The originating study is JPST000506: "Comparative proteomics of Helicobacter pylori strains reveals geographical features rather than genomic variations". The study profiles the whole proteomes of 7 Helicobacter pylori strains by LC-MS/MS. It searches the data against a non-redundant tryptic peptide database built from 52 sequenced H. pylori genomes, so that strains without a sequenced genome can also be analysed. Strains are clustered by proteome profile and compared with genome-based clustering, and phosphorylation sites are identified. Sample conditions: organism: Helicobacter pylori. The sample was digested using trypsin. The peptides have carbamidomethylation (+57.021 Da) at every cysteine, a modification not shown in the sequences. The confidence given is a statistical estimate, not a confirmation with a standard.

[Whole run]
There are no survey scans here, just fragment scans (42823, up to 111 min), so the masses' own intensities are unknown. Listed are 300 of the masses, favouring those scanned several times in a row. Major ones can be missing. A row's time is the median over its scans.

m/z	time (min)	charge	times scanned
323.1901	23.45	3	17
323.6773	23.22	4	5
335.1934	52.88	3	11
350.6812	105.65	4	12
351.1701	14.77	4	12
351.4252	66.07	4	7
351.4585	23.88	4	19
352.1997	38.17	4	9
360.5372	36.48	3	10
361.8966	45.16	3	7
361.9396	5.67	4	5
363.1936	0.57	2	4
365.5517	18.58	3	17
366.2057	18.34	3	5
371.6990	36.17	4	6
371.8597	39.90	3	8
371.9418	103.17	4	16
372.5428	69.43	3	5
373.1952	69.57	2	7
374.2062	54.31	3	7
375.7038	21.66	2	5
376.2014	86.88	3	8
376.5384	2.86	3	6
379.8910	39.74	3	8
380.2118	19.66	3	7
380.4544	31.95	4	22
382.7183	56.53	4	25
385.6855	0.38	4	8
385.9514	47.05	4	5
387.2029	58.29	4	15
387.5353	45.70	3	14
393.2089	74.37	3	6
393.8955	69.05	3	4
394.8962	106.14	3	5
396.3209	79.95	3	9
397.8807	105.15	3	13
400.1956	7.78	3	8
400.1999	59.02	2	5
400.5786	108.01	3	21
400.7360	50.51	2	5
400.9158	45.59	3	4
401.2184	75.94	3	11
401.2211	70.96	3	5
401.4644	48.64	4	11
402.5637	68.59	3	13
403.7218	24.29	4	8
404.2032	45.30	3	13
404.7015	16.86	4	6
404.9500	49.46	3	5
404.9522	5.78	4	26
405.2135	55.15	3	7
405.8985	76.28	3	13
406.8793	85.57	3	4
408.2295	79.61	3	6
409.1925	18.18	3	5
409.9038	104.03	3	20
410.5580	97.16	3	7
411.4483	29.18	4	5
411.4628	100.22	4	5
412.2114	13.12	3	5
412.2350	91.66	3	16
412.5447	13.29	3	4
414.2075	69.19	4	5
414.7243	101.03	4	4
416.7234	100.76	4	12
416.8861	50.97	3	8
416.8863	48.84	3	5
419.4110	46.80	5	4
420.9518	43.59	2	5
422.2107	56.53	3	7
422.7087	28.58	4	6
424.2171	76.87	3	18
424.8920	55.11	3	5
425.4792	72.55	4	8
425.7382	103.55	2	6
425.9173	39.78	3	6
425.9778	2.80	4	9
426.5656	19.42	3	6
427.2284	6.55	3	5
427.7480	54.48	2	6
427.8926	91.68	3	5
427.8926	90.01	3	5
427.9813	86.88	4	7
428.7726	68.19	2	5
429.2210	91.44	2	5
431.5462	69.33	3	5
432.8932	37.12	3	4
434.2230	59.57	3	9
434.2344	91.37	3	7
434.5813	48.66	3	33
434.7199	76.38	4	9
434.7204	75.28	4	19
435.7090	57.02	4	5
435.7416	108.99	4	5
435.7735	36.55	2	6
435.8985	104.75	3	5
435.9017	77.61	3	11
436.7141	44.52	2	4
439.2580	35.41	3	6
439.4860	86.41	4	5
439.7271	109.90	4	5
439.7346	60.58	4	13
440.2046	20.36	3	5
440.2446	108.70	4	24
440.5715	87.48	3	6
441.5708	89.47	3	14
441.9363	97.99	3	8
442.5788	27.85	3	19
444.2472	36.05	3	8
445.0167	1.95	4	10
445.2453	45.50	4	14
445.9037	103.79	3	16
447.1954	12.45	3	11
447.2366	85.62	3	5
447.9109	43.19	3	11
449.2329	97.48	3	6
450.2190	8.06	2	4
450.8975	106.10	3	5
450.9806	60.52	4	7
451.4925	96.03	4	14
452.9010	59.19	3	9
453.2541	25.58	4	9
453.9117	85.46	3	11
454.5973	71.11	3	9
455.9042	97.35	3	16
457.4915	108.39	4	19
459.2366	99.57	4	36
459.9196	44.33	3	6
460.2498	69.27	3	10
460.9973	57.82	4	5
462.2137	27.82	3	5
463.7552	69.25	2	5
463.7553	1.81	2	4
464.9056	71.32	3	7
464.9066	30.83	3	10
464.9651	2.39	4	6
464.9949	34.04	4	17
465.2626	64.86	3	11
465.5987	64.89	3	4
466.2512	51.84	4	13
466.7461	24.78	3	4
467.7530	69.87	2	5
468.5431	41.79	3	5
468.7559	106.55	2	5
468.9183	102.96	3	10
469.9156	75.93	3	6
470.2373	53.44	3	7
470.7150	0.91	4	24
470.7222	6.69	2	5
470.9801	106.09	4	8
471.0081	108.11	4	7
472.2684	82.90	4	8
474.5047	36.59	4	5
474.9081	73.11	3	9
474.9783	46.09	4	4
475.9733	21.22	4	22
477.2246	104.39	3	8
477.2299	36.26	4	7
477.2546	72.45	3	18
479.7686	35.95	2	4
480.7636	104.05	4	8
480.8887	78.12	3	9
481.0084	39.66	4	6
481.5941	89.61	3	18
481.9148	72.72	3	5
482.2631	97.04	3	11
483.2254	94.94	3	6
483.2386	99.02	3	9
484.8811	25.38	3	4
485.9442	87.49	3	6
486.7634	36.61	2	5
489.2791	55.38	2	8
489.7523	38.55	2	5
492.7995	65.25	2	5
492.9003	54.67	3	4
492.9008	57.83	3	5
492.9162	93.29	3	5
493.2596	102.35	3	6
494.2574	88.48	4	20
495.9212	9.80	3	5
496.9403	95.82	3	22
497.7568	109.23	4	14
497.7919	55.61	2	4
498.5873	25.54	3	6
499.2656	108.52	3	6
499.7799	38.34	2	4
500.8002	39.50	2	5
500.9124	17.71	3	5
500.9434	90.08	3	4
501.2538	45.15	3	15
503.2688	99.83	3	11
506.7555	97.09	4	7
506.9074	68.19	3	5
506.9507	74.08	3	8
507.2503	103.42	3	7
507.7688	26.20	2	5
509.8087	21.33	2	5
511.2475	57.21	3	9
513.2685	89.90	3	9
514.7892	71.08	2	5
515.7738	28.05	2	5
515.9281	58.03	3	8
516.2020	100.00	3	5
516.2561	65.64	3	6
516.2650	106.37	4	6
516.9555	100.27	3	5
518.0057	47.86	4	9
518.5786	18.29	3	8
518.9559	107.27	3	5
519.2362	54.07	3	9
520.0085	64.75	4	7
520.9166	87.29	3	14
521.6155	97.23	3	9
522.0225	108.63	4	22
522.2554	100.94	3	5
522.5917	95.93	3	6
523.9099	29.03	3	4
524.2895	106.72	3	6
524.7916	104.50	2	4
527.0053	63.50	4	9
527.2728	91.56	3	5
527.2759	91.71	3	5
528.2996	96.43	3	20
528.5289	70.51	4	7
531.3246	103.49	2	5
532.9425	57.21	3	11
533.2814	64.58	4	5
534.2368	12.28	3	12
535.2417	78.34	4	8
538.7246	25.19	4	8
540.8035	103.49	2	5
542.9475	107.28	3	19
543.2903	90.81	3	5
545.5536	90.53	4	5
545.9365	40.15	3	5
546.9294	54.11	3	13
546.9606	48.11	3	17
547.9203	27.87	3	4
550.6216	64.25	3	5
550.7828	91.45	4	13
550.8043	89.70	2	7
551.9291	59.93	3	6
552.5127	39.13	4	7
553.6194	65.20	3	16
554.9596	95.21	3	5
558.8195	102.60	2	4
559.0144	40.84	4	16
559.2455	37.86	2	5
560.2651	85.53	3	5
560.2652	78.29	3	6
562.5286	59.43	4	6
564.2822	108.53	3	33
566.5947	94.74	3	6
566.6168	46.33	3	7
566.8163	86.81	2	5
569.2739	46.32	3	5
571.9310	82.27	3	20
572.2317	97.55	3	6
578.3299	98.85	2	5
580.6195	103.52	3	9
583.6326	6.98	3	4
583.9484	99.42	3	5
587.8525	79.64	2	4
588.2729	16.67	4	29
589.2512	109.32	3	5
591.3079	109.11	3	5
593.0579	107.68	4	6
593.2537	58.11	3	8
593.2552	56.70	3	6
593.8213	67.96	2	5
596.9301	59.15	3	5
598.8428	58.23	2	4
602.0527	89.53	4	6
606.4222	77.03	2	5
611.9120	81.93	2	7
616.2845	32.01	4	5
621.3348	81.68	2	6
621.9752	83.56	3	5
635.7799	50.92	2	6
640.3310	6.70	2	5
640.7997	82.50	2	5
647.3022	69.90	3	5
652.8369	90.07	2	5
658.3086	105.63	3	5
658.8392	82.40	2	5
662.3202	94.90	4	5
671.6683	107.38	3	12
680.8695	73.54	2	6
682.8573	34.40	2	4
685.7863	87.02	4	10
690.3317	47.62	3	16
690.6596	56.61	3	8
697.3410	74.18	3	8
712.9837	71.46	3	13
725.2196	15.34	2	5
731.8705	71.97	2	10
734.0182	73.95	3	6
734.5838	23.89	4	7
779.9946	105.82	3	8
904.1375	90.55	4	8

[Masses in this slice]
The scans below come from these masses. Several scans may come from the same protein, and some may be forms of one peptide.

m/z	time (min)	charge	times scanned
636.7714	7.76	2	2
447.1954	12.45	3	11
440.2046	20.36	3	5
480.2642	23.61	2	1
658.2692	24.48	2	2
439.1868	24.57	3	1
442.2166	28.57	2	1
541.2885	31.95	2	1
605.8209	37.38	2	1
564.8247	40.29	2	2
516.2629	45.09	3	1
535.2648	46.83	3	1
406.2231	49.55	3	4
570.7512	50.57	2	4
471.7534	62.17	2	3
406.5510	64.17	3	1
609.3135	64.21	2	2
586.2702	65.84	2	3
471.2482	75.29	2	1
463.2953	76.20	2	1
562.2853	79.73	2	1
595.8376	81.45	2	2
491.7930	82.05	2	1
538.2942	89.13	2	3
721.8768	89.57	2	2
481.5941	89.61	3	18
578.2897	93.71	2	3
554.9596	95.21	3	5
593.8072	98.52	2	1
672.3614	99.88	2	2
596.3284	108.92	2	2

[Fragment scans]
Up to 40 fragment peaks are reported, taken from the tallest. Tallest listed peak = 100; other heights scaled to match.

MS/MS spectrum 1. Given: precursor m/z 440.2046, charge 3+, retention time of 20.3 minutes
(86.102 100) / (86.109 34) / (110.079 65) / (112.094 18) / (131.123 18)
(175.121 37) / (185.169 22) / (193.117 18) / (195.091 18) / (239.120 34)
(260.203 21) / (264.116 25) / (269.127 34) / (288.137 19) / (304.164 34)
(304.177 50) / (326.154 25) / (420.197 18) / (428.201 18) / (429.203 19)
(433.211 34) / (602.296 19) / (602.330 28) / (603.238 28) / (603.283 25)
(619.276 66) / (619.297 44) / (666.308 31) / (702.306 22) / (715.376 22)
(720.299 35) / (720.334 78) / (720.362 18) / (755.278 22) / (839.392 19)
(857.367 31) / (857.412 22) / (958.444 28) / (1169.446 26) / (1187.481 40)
What it could be:
* ICSTHTWEER (near certain)
Protein: Biotin synthase (bioB, O25956)
Peak identities: 175.121 [y1], 304.164 [y2], 420.197 [y6-H2O++], 429.203 [y6++], 433.211 [y3], 619.276 [y4], 720.334 [y5], 839.392 [y6-H2O], 857.412 [y6], 958.444 [y7], 1187.481 [y9-H2O]

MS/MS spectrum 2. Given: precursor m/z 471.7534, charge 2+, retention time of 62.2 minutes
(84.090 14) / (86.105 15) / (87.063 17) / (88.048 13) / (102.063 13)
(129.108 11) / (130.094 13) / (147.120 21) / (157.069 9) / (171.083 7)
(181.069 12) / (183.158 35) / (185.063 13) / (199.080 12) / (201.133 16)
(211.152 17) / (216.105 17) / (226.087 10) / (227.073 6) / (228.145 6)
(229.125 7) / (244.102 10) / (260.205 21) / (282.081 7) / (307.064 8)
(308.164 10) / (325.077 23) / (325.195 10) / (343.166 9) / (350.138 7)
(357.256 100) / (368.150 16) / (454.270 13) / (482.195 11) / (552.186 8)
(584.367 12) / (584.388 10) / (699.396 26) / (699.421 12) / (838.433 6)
What it could be:
* NEDLNPLK (very likely)
Protein: Small ribosomal subunit protein bS1 (rpsA, P56008)
Peak identities: 357.256 [y3], 454.270 [y4-NH3], 584.367 [y5], 699.396 [y6]

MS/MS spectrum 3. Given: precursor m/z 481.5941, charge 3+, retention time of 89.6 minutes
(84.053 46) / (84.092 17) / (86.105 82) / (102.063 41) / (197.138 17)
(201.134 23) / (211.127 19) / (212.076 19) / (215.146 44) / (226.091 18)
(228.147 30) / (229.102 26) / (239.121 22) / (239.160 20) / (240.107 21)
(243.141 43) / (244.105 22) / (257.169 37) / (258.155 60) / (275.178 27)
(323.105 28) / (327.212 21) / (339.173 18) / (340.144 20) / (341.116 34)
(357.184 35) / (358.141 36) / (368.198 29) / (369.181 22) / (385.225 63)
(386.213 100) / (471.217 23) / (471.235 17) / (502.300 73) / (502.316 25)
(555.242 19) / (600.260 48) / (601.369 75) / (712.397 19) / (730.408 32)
What it could be:
* LENNELEVVQQK (near certain)
Protein: ATP F0F1 synthase subunit delta (DD751_05700, A0A496H3X2)
Peak identities: 243.141 [y4-NH3++], 339.173 [b3-H2O], 340.144 [b3-NH3], 357.184 [b3], 471.217 [b4], 502.300 [y4], 600.260 [b5], 601.369 [y5], 712.397 [y6-H2O], 730.408 [y6]

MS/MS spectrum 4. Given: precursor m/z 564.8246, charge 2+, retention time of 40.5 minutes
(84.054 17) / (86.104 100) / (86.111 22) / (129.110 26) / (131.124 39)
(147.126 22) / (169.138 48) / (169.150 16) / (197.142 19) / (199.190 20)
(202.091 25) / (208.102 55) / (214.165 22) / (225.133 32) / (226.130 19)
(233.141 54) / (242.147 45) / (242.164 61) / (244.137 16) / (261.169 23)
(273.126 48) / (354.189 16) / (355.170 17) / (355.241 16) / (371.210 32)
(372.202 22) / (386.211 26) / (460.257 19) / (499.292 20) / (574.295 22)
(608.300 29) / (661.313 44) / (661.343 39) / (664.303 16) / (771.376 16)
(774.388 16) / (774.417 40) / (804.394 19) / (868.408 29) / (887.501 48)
What it could be:
* IQIISNAQNK (near certain)
Protein: Outer membrane beta-barrel protein (EGW01_05775, A0A3N5CJW6)
Peak identities: 242.147 [b2], 355.241 [b3], 371.210 [y3-H2O], 460.257 [y4], 574.295 [y5], 661.313 [y6], 774.417 [y7], 887.501 [y8]

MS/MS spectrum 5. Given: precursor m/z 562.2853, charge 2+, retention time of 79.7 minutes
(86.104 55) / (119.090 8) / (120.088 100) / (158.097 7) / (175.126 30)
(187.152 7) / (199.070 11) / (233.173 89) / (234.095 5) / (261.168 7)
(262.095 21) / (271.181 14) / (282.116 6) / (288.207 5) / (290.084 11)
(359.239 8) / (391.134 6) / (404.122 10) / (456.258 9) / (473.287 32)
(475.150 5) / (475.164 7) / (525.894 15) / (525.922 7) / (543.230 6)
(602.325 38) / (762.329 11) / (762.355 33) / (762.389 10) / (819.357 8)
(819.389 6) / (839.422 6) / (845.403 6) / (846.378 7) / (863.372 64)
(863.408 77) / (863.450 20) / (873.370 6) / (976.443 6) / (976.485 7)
What it could be:
* FITCENALR (near certain)
Protein: Biotin synthase (bioB, O25956)
Peak identities: 271.181 [y2-NH3], 288.207 [y2], 359.239 [y3], 404.122 [int. CEN], 456.258 [y4-NH3], 473.287 [y4], 602.325 [y5], 762.355 [y6], 845.403 [y7-H2O], 846.378 [y7-NH3], 863.408 [y7], 976.485 [y8]

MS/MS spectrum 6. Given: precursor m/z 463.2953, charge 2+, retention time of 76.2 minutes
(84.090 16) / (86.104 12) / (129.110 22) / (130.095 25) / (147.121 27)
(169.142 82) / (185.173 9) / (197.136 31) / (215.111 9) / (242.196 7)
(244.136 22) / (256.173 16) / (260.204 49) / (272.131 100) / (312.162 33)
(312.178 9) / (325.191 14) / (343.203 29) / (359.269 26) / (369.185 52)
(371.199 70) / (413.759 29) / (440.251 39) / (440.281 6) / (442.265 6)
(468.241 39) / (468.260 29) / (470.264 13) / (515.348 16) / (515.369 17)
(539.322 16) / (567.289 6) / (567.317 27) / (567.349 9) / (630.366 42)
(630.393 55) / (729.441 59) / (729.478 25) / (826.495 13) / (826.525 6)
What it could be:
* VPVDGVVIK (near certain)
Protein: a variant or close relative of Cadmium, zinc and cobalt-transporting ATPase (cadA, Q59465)
Peak identities: 359.269 [y3], 413.759 [y8++], 440.251 [a5], 468.241 [b5], 515.348 [y5], 567.317 [b6], 630.393 [y6], 729.441 [y7], 826.495 [y8]

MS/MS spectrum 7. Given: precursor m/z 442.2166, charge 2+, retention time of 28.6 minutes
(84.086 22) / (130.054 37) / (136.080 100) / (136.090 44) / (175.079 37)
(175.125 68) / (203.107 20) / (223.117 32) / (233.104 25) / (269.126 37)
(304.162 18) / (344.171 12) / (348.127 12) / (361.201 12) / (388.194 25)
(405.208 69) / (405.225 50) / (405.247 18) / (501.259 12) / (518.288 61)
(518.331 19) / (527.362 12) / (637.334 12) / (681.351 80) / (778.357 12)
What it could be:
* DSYLTER (near certain)
Protein: Sodium:calcium antiporter (EC518_00110, A0A438Y1Q2)
Peak identities: 304.162 [y2], 405.208 [y3], 501.259 [y4-NH3], 518.288 [y4], 681.351 [y5]

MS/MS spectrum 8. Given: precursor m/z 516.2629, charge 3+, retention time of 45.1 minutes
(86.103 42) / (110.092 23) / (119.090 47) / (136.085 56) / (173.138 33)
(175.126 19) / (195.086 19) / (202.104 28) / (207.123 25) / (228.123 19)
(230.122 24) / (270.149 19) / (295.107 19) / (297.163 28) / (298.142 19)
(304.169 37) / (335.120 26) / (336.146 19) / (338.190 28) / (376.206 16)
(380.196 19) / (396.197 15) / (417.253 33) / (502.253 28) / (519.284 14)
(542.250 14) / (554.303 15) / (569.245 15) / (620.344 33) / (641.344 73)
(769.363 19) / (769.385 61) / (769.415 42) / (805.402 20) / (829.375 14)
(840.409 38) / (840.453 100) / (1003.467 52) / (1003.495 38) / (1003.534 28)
What it could be:
* TQNSIYAQSHLER (very likely)
Protein: VirB8 family protein (EGV97_00410, A0A2A6UH95)
Peak identities: 380.196 [int. HLE], 417.253 [y3], 502.253 [y8++], 554.303 [y4], 641.344 [y5], 769.385 [y6], 1003.495 [y8]

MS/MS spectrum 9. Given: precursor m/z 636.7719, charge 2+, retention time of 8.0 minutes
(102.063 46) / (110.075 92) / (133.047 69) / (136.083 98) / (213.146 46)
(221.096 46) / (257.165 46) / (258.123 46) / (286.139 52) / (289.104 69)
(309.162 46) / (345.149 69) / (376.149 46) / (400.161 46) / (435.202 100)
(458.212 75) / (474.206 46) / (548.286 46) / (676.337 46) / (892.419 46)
What it could be:
* YGCSEQLCQK (near certain)
Protein: ATP-dependent nuclease subunit B (HK440_02265, A0AAE7DTI2)
Peak identities: 435.202 [y3], 548.286 [y4], 892.419 [y7]

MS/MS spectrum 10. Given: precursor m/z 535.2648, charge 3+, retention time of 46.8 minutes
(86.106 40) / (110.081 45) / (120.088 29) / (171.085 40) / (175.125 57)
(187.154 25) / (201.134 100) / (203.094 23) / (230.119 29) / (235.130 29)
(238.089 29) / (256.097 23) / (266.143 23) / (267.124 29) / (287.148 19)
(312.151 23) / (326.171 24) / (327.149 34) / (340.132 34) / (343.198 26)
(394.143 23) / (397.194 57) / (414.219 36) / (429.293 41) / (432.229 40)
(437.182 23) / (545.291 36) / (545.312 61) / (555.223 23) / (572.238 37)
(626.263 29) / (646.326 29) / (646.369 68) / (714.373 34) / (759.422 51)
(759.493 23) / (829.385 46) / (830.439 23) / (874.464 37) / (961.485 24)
What it could be:
* NTQNNASDLTIQER (very likely)
Protein: Pilus assembly protein PilN (HG562_01620, A0A0L0PYX6)
Peak identities: 545.312 [y4], 555.223 [b5-NH3], 572.238 [b5], 626.263 [b6-NH3], 759.422 [y6], 874.464 [y7], 961.485 [y8]

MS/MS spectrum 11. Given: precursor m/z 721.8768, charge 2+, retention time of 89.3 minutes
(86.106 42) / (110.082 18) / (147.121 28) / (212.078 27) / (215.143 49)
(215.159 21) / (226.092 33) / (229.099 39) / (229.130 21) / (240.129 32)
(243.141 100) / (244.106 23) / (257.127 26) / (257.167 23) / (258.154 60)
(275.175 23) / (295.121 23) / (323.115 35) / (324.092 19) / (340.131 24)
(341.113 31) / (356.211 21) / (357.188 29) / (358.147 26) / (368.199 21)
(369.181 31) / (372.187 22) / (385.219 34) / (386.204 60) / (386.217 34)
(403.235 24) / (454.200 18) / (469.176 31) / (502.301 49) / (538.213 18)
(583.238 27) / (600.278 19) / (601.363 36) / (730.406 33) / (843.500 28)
Same neutral mass as scan 3, in a different charge state and at about the same time. Recurring here: that scan's y4, y5 and y6.
What it could be:
* LENNELEVVQQK (near certain)
Protein: ATP F0F1 synthase subunit delta (DD751_05700, A0A496H3X2)
Peak identities: 215.143 [a2], 275.175 [y2], 385.219 [y3-H2O], 386.204 [y3-NH3], 403.235 [y3], 454.200 [b4-NH3], 502.301 [y4], 583.238 [b5-NH3], 600.278 [b5], 601.363 [y5], 730.406 [y6], 843.500 [y7]

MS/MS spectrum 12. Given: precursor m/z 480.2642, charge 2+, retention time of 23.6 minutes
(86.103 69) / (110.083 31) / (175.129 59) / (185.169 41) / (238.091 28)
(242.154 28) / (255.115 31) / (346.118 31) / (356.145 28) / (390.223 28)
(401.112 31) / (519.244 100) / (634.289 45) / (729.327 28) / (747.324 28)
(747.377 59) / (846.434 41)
What it could be:
* IVIDETNR (near certain)
Protein: Type IV secretion system protein CagE (cagE, Q48252)
Peak identities: 519.244 [y4], 634.289 [y5], 747.377 [y6], 846.434 [y7]

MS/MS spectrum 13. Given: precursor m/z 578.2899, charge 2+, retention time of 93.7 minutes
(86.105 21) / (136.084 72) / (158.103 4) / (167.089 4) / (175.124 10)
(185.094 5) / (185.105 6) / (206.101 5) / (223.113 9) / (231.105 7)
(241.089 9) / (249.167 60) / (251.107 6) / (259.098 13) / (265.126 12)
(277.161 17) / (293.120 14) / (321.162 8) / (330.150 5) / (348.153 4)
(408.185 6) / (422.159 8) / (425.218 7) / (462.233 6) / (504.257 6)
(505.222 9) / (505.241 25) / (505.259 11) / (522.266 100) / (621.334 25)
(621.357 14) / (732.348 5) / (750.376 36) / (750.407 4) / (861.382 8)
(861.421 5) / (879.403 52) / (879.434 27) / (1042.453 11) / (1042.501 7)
What it could be:
* LYEEVPSYR (near certain)
Protein: Catalase-related peroxidase (C2842_02530, A0AAC8MZX5)
Peak identities: 321.162 [y2-NH3], 408.185 [y3-NH3], 422.159 [int. YEE], 425.218 [y3], 504.257 [y4-H2O], 505.241 [y4-NH3], 522.266 [y4], 621.334 [y5], 750.376 [y6], 861.421 [y7-H2O], 879.434 [y7], 1042.501 [y8]

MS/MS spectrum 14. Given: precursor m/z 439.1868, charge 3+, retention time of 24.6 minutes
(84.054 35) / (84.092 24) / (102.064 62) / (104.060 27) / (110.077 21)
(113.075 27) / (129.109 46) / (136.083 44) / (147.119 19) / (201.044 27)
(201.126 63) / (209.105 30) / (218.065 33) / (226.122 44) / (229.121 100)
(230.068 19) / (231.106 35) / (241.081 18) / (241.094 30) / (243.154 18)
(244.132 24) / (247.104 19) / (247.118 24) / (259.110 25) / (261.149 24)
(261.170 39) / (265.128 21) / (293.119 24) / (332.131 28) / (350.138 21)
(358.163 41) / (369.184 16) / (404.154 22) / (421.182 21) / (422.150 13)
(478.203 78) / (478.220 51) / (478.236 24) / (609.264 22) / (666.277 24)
What it could be:
* VEEYEGMGCNK (near certain)
Protein: a variant or close relative of Catalase-related peroxidase (C2842_02530, A0AAC8MZX5)
Peak identities: 201.126 [a2], 229.121 [b2], 244.132 [y2-NH3], 350.138 [int. YEG], 358.163 [b3], 404.154 [y3-NH3], 421.182 [y3], 478.203 [y4], 666.277 [y6]

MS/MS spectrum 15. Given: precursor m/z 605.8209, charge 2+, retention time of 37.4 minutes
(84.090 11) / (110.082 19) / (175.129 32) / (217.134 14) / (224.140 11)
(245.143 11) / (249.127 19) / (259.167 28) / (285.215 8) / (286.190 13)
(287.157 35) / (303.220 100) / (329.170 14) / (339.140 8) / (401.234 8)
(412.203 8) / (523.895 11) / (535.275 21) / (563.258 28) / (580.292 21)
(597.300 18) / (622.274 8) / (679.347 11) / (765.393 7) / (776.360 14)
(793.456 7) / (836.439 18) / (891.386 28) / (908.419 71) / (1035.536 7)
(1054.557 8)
What it could be:
* RFFEVNDKR (very likely)
Protein: Small ribosomal subunit protein bS1 (rpsA, P56008)
Peak identities: 286.190 [y2-NH3], 303.220 [y2], 563.258 [b4-NH3], 580.292 [b4], 597.300 [precursor-NH3++], 679.347 [b5], 776.360 [b6-NH3], 891.386 [b7-NH3], 908.419 [b7]

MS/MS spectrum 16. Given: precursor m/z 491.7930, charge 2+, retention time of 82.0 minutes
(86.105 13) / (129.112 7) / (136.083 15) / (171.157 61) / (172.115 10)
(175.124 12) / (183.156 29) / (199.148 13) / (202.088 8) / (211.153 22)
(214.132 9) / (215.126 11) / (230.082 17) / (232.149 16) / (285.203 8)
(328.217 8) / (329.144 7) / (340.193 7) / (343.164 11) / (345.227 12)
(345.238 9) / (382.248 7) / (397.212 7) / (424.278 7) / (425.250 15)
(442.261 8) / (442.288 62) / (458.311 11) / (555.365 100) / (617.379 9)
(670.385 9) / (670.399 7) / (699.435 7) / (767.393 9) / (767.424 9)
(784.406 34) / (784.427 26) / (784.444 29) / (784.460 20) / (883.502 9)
What it could be:
* VVNDLPLGR (near certain)
Protein: 26 kDa antigen (F7218_02555, Q93SI8)
Peak identities: 214.132 [y2-H2O], 329.144 [int. VND], 343.164 [int. NDL], 345.227 [y3], 425.250 [y4-NH3], 442.261 [y8++], 555.365 [y5], 670.385 [y6], 767.393 [y7-NH3], 784.427 [y7], 883.502 [y8]

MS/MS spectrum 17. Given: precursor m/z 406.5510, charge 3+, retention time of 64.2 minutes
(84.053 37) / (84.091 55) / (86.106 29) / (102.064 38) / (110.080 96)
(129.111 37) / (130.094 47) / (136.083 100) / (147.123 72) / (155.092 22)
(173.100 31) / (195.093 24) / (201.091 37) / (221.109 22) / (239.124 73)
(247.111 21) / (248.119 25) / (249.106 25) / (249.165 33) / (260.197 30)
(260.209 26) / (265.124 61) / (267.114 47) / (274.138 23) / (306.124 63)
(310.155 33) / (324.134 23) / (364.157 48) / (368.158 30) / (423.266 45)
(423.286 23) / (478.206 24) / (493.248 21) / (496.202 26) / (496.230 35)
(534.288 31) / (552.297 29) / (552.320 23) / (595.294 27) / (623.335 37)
What it could be:
* ATHQGVAEYLK as its M+1 isotope (very likely)
Protein: 26 kDa antigen (F7218_02555, Q93SI8)
Peak identities: 248.119 [b5++], 260.197 [y2], 310.155 [b3], 423.266 [y3], 478.206 [b5-NH3], 534.288 [y4-H2O], 552.297 [y4], 623.335 [y5]

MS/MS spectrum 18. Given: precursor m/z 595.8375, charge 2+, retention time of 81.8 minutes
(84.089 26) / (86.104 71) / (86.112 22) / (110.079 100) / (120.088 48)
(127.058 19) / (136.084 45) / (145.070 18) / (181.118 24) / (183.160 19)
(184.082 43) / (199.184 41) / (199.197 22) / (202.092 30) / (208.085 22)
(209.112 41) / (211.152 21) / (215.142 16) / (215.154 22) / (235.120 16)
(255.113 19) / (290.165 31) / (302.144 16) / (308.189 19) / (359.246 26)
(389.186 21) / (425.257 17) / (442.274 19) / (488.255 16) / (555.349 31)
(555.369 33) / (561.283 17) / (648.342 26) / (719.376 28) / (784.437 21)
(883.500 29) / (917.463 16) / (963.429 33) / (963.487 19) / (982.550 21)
Relative to scan 16, this peptide measures about 208.09 Da heavier. Shared peaks include that scan's y5, y7 and y8.
What it could be:
* HAVVNDLPLGR (near certain)
Protein: 26 kDa antigen (F7218_02555, Q93SI8)
Peak identities: 290.165 [b3-H2O], 425.257 [y4-NH3], 442.274 [y4], 555.369 [y5], 784.437 [y7], 883.500 [y8], 982.550 [y9]

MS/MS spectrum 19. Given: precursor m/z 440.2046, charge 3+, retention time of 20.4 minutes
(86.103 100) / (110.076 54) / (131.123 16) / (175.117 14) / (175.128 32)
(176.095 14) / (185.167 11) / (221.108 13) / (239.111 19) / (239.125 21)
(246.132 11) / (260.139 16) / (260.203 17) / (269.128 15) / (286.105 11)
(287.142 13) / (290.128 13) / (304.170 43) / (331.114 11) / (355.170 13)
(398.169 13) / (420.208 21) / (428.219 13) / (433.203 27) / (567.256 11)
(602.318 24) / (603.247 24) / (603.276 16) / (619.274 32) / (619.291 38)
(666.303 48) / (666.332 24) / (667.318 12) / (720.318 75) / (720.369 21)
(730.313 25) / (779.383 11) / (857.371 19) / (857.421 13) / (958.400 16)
Same precursor as scan 1 and at about the same time. Shared peaks include that scan's y1, y3, y4 and y5.
What it could be:
* ICSTHTWEER (near certain)
Protein: Biotin synthase (bioB, O25956)
Peak identities: 175.117 [y1], 246.132 [a2], 433.203 [y3], 603.247 [y9++], 619.291 [y4], 720.318 [y5], 857.371 [y6]

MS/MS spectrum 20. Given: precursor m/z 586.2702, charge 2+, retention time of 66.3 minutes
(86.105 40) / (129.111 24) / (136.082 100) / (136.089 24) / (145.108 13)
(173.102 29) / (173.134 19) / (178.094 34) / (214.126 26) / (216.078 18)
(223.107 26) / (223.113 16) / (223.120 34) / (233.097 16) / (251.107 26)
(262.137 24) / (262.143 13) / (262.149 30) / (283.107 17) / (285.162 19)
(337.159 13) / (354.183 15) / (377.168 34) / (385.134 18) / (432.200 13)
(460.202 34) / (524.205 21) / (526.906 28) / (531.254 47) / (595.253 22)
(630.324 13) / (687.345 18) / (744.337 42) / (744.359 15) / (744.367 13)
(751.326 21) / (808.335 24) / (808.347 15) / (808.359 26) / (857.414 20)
What it could be:
* YSLGGVAM[+15.9949]DDK (toss-up)
* YSLGGVSMDDK (long shot)
More than one peptide fits the precursor and some of the fragments.
Protein: Catalase-related peroxidase (C2842_02530, A0AAC8MZX5), if the peptide is right
Peak identities for the first candidate: 223.107 [a2], 251.107 [b2], 262.137 [y2], 377.168 [y3], 460.202 [y4-CH4SO], 524.205 [y4], 630.324 [b7-H2O], 751.326 [y7], 808.347 [y8]

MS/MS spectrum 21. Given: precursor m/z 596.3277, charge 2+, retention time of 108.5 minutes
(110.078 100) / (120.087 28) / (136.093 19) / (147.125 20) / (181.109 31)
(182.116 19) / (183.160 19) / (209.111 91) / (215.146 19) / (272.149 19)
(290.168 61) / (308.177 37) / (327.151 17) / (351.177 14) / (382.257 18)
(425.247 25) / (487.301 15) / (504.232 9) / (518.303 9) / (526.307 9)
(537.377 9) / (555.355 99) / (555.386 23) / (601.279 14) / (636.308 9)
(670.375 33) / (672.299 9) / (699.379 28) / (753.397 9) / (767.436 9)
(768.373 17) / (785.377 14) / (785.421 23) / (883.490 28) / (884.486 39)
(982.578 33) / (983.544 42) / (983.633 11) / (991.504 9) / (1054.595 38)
Relative to scan 18, the neutral mass is about 0.98 Da heavier. Shared peaks include that scan's y5. Shifted by that mass: that scan's y7 to 785.421, y8 to 884.486, y9 to 983.544.
What it could be:
* HAVVN[+0.9840]DLPLGR (likely)
Protein: 26 kDa antigen (F7218_02555, Q93SI8), if the peptide is right
Peak identities: 181.109 [a2], 308.177 [b3], 425.247 [y4-NH3], 555.355 [y5], 785.421 [y7], 884.486 [y8], 983.544 [y9], 1054.595 [y10]

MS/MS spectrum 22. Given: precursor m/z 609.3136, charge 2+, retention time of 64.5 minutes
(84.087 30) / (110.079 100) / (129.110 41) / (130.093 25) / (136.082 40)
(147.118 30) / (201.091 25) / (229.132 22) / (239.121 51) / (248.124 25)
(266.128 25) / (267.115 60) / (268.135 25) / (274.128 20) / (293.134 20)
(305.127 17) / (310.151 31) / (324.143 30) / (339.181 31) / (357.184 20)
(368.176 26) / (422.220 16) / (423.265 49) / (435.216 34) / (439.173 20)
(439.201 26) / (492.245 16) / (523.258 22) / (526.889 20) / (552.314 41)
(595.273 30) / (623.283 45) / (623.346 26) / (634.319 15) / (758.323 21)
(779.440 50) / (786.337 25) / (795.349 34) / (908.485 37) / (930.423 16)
What it could be:
* ATHQ[+0.9840]GVAEYLK (near certain)
Protein: 26 kDa antigen (F7218_02555, Q93SI8)
Peak identities: 310.151 [b3], 423.265 [y3], 439.201 [b4], 552.314 [y4], 595.273 [b6], 623.346 [y5], 779.440 [y7], 795.349 [b8], 908.485 [y8]

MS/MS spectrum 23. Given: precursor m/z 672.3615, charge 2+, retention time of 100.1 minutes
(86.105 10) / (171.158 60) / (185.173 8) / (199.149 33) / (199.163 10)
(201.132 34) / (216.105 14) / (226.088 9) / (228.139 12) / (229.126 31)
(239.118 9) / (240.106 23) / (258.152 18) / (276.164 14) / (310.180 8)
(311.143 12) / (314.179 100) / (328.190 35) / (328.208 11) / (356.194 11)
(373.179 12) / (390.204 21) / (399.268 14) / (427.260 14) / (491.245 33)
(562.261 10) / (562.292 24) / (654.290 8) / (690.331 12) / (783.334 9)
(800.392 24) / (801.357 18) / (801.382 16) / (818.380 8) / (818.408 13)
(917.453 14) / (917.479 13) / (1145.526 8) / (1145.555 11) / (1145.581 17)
What it could be:
* VVDLVQQATNEK (near certain)
Protein: Cadmium, zinc and cobalt-transporting ATPase (cadA, Q59465)
Peak identities: 199.149 [b2], 258.152 [y2-H2O], 314.179 [b3], 328.190 [int. VDL], 356.194 [int. VQQ], 373.179 [y3-NH3], 390.204 [y3], 427.260 [b4], 491.245 [y4], 562.292 [y5], 690.331 [y6], 800.392 [y7-H2O], 801.382 [y7-NH3], 818.408 [y7], 917.479 [y8], 1145.581 [y10]

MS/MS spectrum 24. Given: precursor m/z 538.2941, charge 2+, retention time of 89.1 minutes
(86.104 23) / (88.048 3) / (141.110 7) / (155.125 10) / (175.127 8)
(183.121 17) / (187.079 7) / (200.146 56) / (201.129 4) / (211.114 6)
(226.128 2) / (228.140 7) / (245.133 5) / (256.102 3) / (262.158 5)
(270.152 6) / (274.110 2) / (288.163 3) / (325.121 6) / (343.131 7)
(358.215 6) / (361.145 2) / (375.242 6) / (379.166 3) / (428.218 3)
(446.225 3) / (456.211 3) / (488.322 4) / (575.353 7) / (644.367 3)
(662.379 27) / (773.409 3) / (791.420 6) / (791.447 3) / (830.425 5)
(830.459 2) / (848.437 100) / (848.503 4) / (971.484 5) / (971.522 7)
What it could be:
* NIGESSILSR (near certain)
Protein: Carbon starvation protein A (HK440_06470, A0AAE7ARA8)
Peak identities: 358.215 [y3-NH3], 375.242 [y3], 488.322 [y4], 575.353 [y5], 644.367 [y6-H2O], 662.379 [y6], 773.409 [y7-H2O], 791.420 [y7], 830.425 [y8-H2O], 848.437 [y8]

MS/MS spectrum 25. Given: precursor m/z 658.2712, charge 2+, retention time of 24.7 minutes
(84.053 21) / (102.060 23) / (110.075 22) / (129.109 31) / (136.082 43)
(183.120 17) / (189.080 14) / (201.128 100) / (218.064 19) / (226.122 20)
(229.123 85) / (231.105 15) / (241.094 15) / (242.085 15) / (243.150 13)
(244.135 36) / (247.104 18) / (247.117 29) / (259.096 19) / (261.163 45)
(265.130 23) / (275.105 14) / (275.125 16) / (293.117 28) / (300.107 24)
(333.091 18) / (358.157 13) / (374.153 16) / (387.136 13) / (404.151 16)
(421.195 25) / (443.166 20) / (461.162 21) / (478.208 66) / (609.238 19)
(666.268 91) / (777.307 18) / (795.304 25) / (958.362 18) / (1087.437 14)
The same neutral mass as scan 14, at another charge and at about the same time. Recurring here: scan 14's b2, b3, y4 and y6.
What it could be:
* VEEYEGMGCNK (near certain)
Protein: a variant or close relative of Catalase-related peroxidase (C2842_02530, A0AAC8MZX5)
Peak identities: 229.123 [b2], 358.157 [b3], 421.195 [y3], 478.208 [y4], 609.238 [y5], 666.268 [y6], 777.307 [y7-H2O], 795.304 [y7], 958.362 [y8], 1087.437 [y9]

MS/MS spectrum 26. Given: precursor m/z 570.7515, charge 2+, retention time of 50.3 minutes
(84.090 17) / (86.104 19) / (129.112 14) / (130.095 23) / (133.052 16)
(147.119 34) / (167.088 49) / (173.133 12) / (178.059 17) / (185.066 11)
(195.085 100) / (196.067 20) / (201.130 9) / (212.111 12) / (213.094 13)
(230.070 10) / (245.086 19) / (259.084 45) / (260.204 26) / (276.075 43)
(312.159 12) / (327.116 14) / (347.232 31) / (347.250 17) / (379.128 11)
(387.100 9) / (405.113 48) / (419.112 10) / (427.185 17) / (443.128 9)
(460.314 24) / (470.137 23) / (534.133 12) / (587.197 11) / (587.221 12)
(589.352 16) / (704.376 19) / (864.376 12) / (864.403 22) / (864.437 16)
What it could be:
* EM[+15.9949]CDELSIK (near certain)
Protein: UPF0174 protein HP_1588 (HP_1588, O26107) (or a close relative)
Peak identities: 347.232 [y3], 419.112 [b3-H2O], 460.314 [y4], 534.133 [b4-H2O], 589.352 [y5], 704.376 [y6], 864.403 [y7]

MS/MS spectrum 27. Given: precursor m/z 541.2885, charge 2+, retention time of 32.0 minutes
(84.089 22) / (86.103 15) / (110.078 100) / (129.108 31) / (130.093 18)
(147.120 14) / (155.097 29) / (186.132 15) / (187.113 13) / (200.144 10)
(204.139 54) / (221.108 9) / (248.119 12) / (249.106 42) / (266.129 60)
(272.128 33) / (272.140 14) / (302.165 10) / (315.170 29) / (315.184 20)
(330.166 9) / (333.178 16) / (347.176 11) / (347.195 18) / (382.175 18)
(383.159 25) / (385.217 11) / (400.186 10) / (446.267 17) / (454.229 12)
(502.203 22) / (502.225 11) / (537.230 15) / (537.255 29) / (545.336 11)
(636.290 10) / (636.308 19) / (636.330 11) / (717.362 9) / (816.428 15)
What it could be:
* HQVGDVLEGK (very likely)
Protein: Small ribosomal subunit protein bS1 (rpsA, P56008)
Peak identities: 187.113 [y2-NH3], 204.139 [y2], 248.119 [b2-H2O], 249.106 [b2-NH3], 266.129 [b2], 272.128 [int. VGD], 315.170 [y3-H2O], 333.178 [y3], 347.176 [b3-H2O], 400.186 [int. QVGD], 446.267 [y4], 537.255 [b5], 545.336 [y5], 636.308 [b6]

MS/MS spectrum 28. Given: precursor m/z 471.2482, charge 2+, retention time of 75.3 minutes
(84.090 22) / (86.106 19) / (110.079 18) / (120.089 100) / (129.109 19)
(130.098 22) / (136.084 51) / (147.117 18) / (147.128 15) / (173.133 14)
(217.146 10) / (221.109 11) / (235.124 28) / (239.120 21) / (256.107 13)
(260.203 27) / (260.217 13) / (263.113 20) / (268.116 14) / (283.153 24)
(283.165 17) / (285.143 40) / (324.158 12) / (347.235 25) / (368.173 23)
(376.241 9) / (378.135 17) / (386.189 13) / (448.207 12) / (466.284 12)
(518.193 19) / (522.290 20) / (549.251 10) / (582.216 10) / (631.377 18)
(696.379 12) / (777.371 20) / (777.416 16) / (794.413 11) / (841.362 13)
What it could be:
* FYFHTVK (very likely)
Protein: Type IV secretion system protein CagE (cagE, Q48252)
Peak identities: 347.235 [y3], 466.284 [y4-H2O], 777.371 [b6-H2O], 794.413 [y6]

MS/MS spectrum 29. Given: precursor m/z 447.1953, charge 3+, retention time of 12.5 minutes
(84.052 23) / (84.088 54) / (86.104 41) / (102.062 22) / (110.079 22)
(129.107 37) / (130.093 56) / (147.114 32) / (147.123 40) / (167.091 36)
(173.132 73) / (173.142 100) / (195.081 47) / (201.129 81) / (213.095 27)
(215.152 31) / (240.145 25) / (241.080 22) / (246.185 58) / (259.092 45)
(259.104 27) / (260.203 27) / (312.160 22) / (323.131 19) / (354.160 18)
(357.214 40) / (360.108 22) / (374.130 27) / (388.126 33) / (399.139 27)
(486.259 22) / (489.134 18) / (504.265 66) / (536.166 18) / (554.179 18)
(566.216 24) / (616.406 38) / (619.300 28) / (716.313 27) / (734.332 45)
What it could be:
* SLEEM[+15.9949]DDEEVK (near certain)
Protein: UPF0174 protein HP_1588 (HP_1588, O26107) (or a close relative)
Peak identities: 147.114 [y1], 173.132 [a2], 201.129 [b2], 246.185 [y2], 312.160 [b3-H2O], 357.214 [y3-H2O], 360.108 [int. DDE], 486.259 [y4-H2O], 504.265 [y4], 619.300 [y5], 716.313 [y6-H2O], 734.332 [y6]

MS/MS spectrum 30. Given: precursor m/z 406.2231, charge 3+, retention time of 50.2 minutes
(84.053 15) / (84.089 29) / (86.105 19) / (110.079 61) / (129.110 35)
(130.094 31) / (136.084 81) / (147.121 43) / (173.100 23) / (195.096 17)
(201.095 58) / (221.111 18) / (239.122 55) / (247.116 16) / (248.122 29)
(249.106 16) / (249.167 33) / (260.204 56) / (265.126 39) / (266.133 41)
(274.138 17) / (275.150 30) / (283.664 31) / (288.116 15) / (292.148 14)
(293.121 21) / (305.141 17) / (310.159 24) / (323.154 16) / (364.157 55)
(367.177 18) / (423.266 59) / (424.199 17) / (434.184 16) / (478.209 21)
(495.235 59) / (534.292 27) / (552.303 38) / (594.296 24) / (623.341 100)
Relative to scan 22, the neutral mass is about 0.97 Da lighter. Recurring here: that scan's y3, y4 and y5. Moved by the same mass: that scan's b6 to 594.296.
What it could be:
* ATHQGVAEYLK (very likely)
Protein: 26 kDa antigen (F7218_02555, Q93SI8)
Peak identities: 248.122 [b5++], 367.177 [int. THQ], 423.266 [y3], 424.199 [int. THQG], 478.209 [b5-NH3], 495.235 [b5], 534.292 [y4-H2O], 552.303 [y4], 594.296 [b6], 623.341 [y5]

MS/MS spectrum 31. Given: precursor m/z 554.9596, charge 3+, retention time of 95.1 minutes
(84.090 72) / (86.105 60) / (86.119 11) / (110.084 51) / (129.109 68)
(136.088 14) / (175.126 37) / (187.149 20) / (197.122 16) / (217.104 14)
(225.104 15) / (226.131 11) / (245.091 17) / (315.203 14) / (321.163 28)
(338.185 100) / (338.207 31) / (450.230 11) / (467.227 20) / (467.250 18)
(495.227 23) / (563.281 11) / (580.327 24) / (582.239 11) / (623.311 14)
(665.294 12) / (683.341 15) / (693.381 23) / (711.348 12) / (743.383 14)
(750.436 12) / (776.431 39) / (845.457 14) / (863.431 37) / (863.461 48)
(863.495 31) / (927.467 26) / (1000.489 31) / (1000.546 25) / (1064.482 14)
What it could be:
* LKDEIHSM[+15.9949]IIEYR (very likely)
Protein: DUF465 domain-containing protein (AA973_05620, A0A024C2Q9)
Peak identities: 321.163 [y2-NH3], 338.185 [y2], 467.227 [y3], 563.281 [y4-NH3], 711.348 [y11++], 776.431 [y6-CH4SO], 927.467 [y7]

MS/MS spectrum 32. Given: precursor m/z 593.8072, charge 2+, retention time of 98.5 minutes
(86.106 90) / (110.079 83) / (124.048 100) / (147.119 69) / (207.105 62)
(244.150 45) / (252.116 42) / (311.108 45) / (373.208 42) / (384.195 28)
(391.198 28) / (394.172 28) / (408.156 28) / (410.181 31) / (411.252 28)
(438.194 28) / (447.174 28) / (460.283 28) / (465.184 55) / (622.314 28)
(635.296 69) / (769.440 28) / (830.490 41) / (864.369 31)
What it could be: not identified

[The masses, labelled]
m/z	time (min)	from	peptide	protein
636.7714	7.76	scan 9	YGCSEQLCQK	ATP-dependent nuclease subunit B (A0AAE7DTI2)
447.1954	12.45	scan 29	SLEEM[+15.9949]DDEEVK	HP_1588 (or a close relative)
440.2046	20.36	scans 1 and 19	ICSTHTWEER	bioB
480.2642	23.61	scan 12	IVIDETNR	cagE
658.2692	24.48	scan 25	VEEYEGMGCNK	a variant or close relative of Catalase-related peroxidase (A0AAC8MZX5)
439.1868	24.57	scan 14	VEEYEGMGCNK	a variant or close relative of Catalase-related peroxidase (A0AAC8MZX5)
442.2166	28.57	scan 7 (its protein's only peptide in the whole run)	DSYLTER	Sodium:calcium antiporter (A0A438Y1Q2) (rests on one peptide)
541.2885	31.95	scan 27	HQVGDVLEGK	rpsA
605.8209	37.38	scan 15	RFFEVNDKR	rpsA
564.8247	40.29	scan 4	IQIISNAQNK	Outer membrane beta-barrel protein (A0A3N5CJW6)
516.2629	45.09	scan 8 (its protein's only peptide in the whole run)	TQNSIYAQSHLER	VirB8 family protein (A0A2A6UH95) (rests on one peptide)
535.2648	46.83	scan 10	NTQNNASDLTIQER	Pilus assembly protein PilN (A0A0L0PYX6)
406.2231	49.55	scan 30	ATHQGVAEYLK	26 kDa antigen (Q93SI8)
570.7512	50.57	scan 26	EM[+15.9949]CDELSIK	HP_1588 (or a close relative)
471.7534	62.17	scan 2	NEDLNPLK	rpsA
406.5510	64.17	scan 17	ATHQGVAEYLK as its M+1 isotope	26 kDa antigen (Q93SI8)
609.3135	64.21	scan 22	ATHQ[+0.9840]GVAEYLK	26 kDa antigen (Q93SI8)
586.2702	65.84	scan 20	YSLGGVAM[+15.9949]DDK (uncertain)	Catalase-related peroxidase (A0AAC8MZX5), if the peptide is right
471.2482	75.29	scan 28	FYFHTVK	cagE
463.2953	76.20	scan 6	VPVDGVVIK	a variant or close relative of cadA
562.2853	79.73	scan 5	FITCENALR	bioB
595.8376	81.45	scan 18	HAVVNDLPLGR	26 kDa antigen (Q93SI8)
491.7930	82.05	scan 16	VVNDLPLGR	26 kDa antigen (Q93SI8)
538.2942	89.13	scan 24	NIGESSILSR	Carbon starvation protein A (A0AAE7ARA8)
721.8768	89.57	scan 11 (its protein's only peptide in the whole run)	LENNELEVVQQK	ATP F0F1 synthase subunit delta (A0A496H3X2) (rests on one peptide)
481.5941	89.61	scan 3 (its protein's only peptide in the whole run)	LENNELEVVQQK	ATP F0F1 synthase subunit delta (A0A496H3X2) (rests on one peptide)
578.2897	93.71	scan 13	LYEEVPSYR	Catalase-related peroxidase (A0AAC8MZX5)
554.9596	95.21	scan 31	LKDEIHSM[+15.9949]IIEYR	DUF465 domain-containing protein (A0A024C2Q9)
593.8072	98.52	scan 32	not assigned	-
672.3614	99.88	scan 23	VVDLVQQATNEK	cadA
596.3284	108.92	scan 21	HAVVN[+0.9840]DLPLGR (uncertain)	26 kDa antigen (Q93SI8), if the peptide is right

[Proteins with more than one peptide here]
- Scans 1, 5 and 19: 2 peptides of Biotin synthase (bioB, O25956). These scans cover residues 130-148 of its 282 residues.
- Scans 2, 15 and 27: 3 peptides of Small ribosomal subunit protein bS1 (rpsA, P56008). These scans cover residues 184-192, 373-382 and 489-496 of its 556 residues.
- Scans 6 and 23: 2 peptides of Cadmium, zinc and cobalt-transporting ATPase (cadA, Q59465) or of its close relatives.
- Scans 12 and 28: 2 peptides of Type IV secretion system protein CagE (cagE, Q48252). These scans cover residues 223-229 and 232-239 of its 983 residues.
- Scans 13, 14 and 25: 2 peptides of Catalase-related peroxidase (C2842_02530, A0AAC8MZX5) or of its close relatives. Scan 20 may belong here too.
- Scans 16, 17, 18, 22 and 30: 3 peptides of 26 kDa antigen (F7218_02555, Q93SI8). These scans cover residues 137-147 and 182-192 of its 198 residues. Scan 21 may belong here too.
- Scans 26 and 29: 2 peptides of UPF0174 protein HP_1588 (HP_1588, O26107). These scans cover residues 120-139 of its 253 residues. Each could also come from a close relative.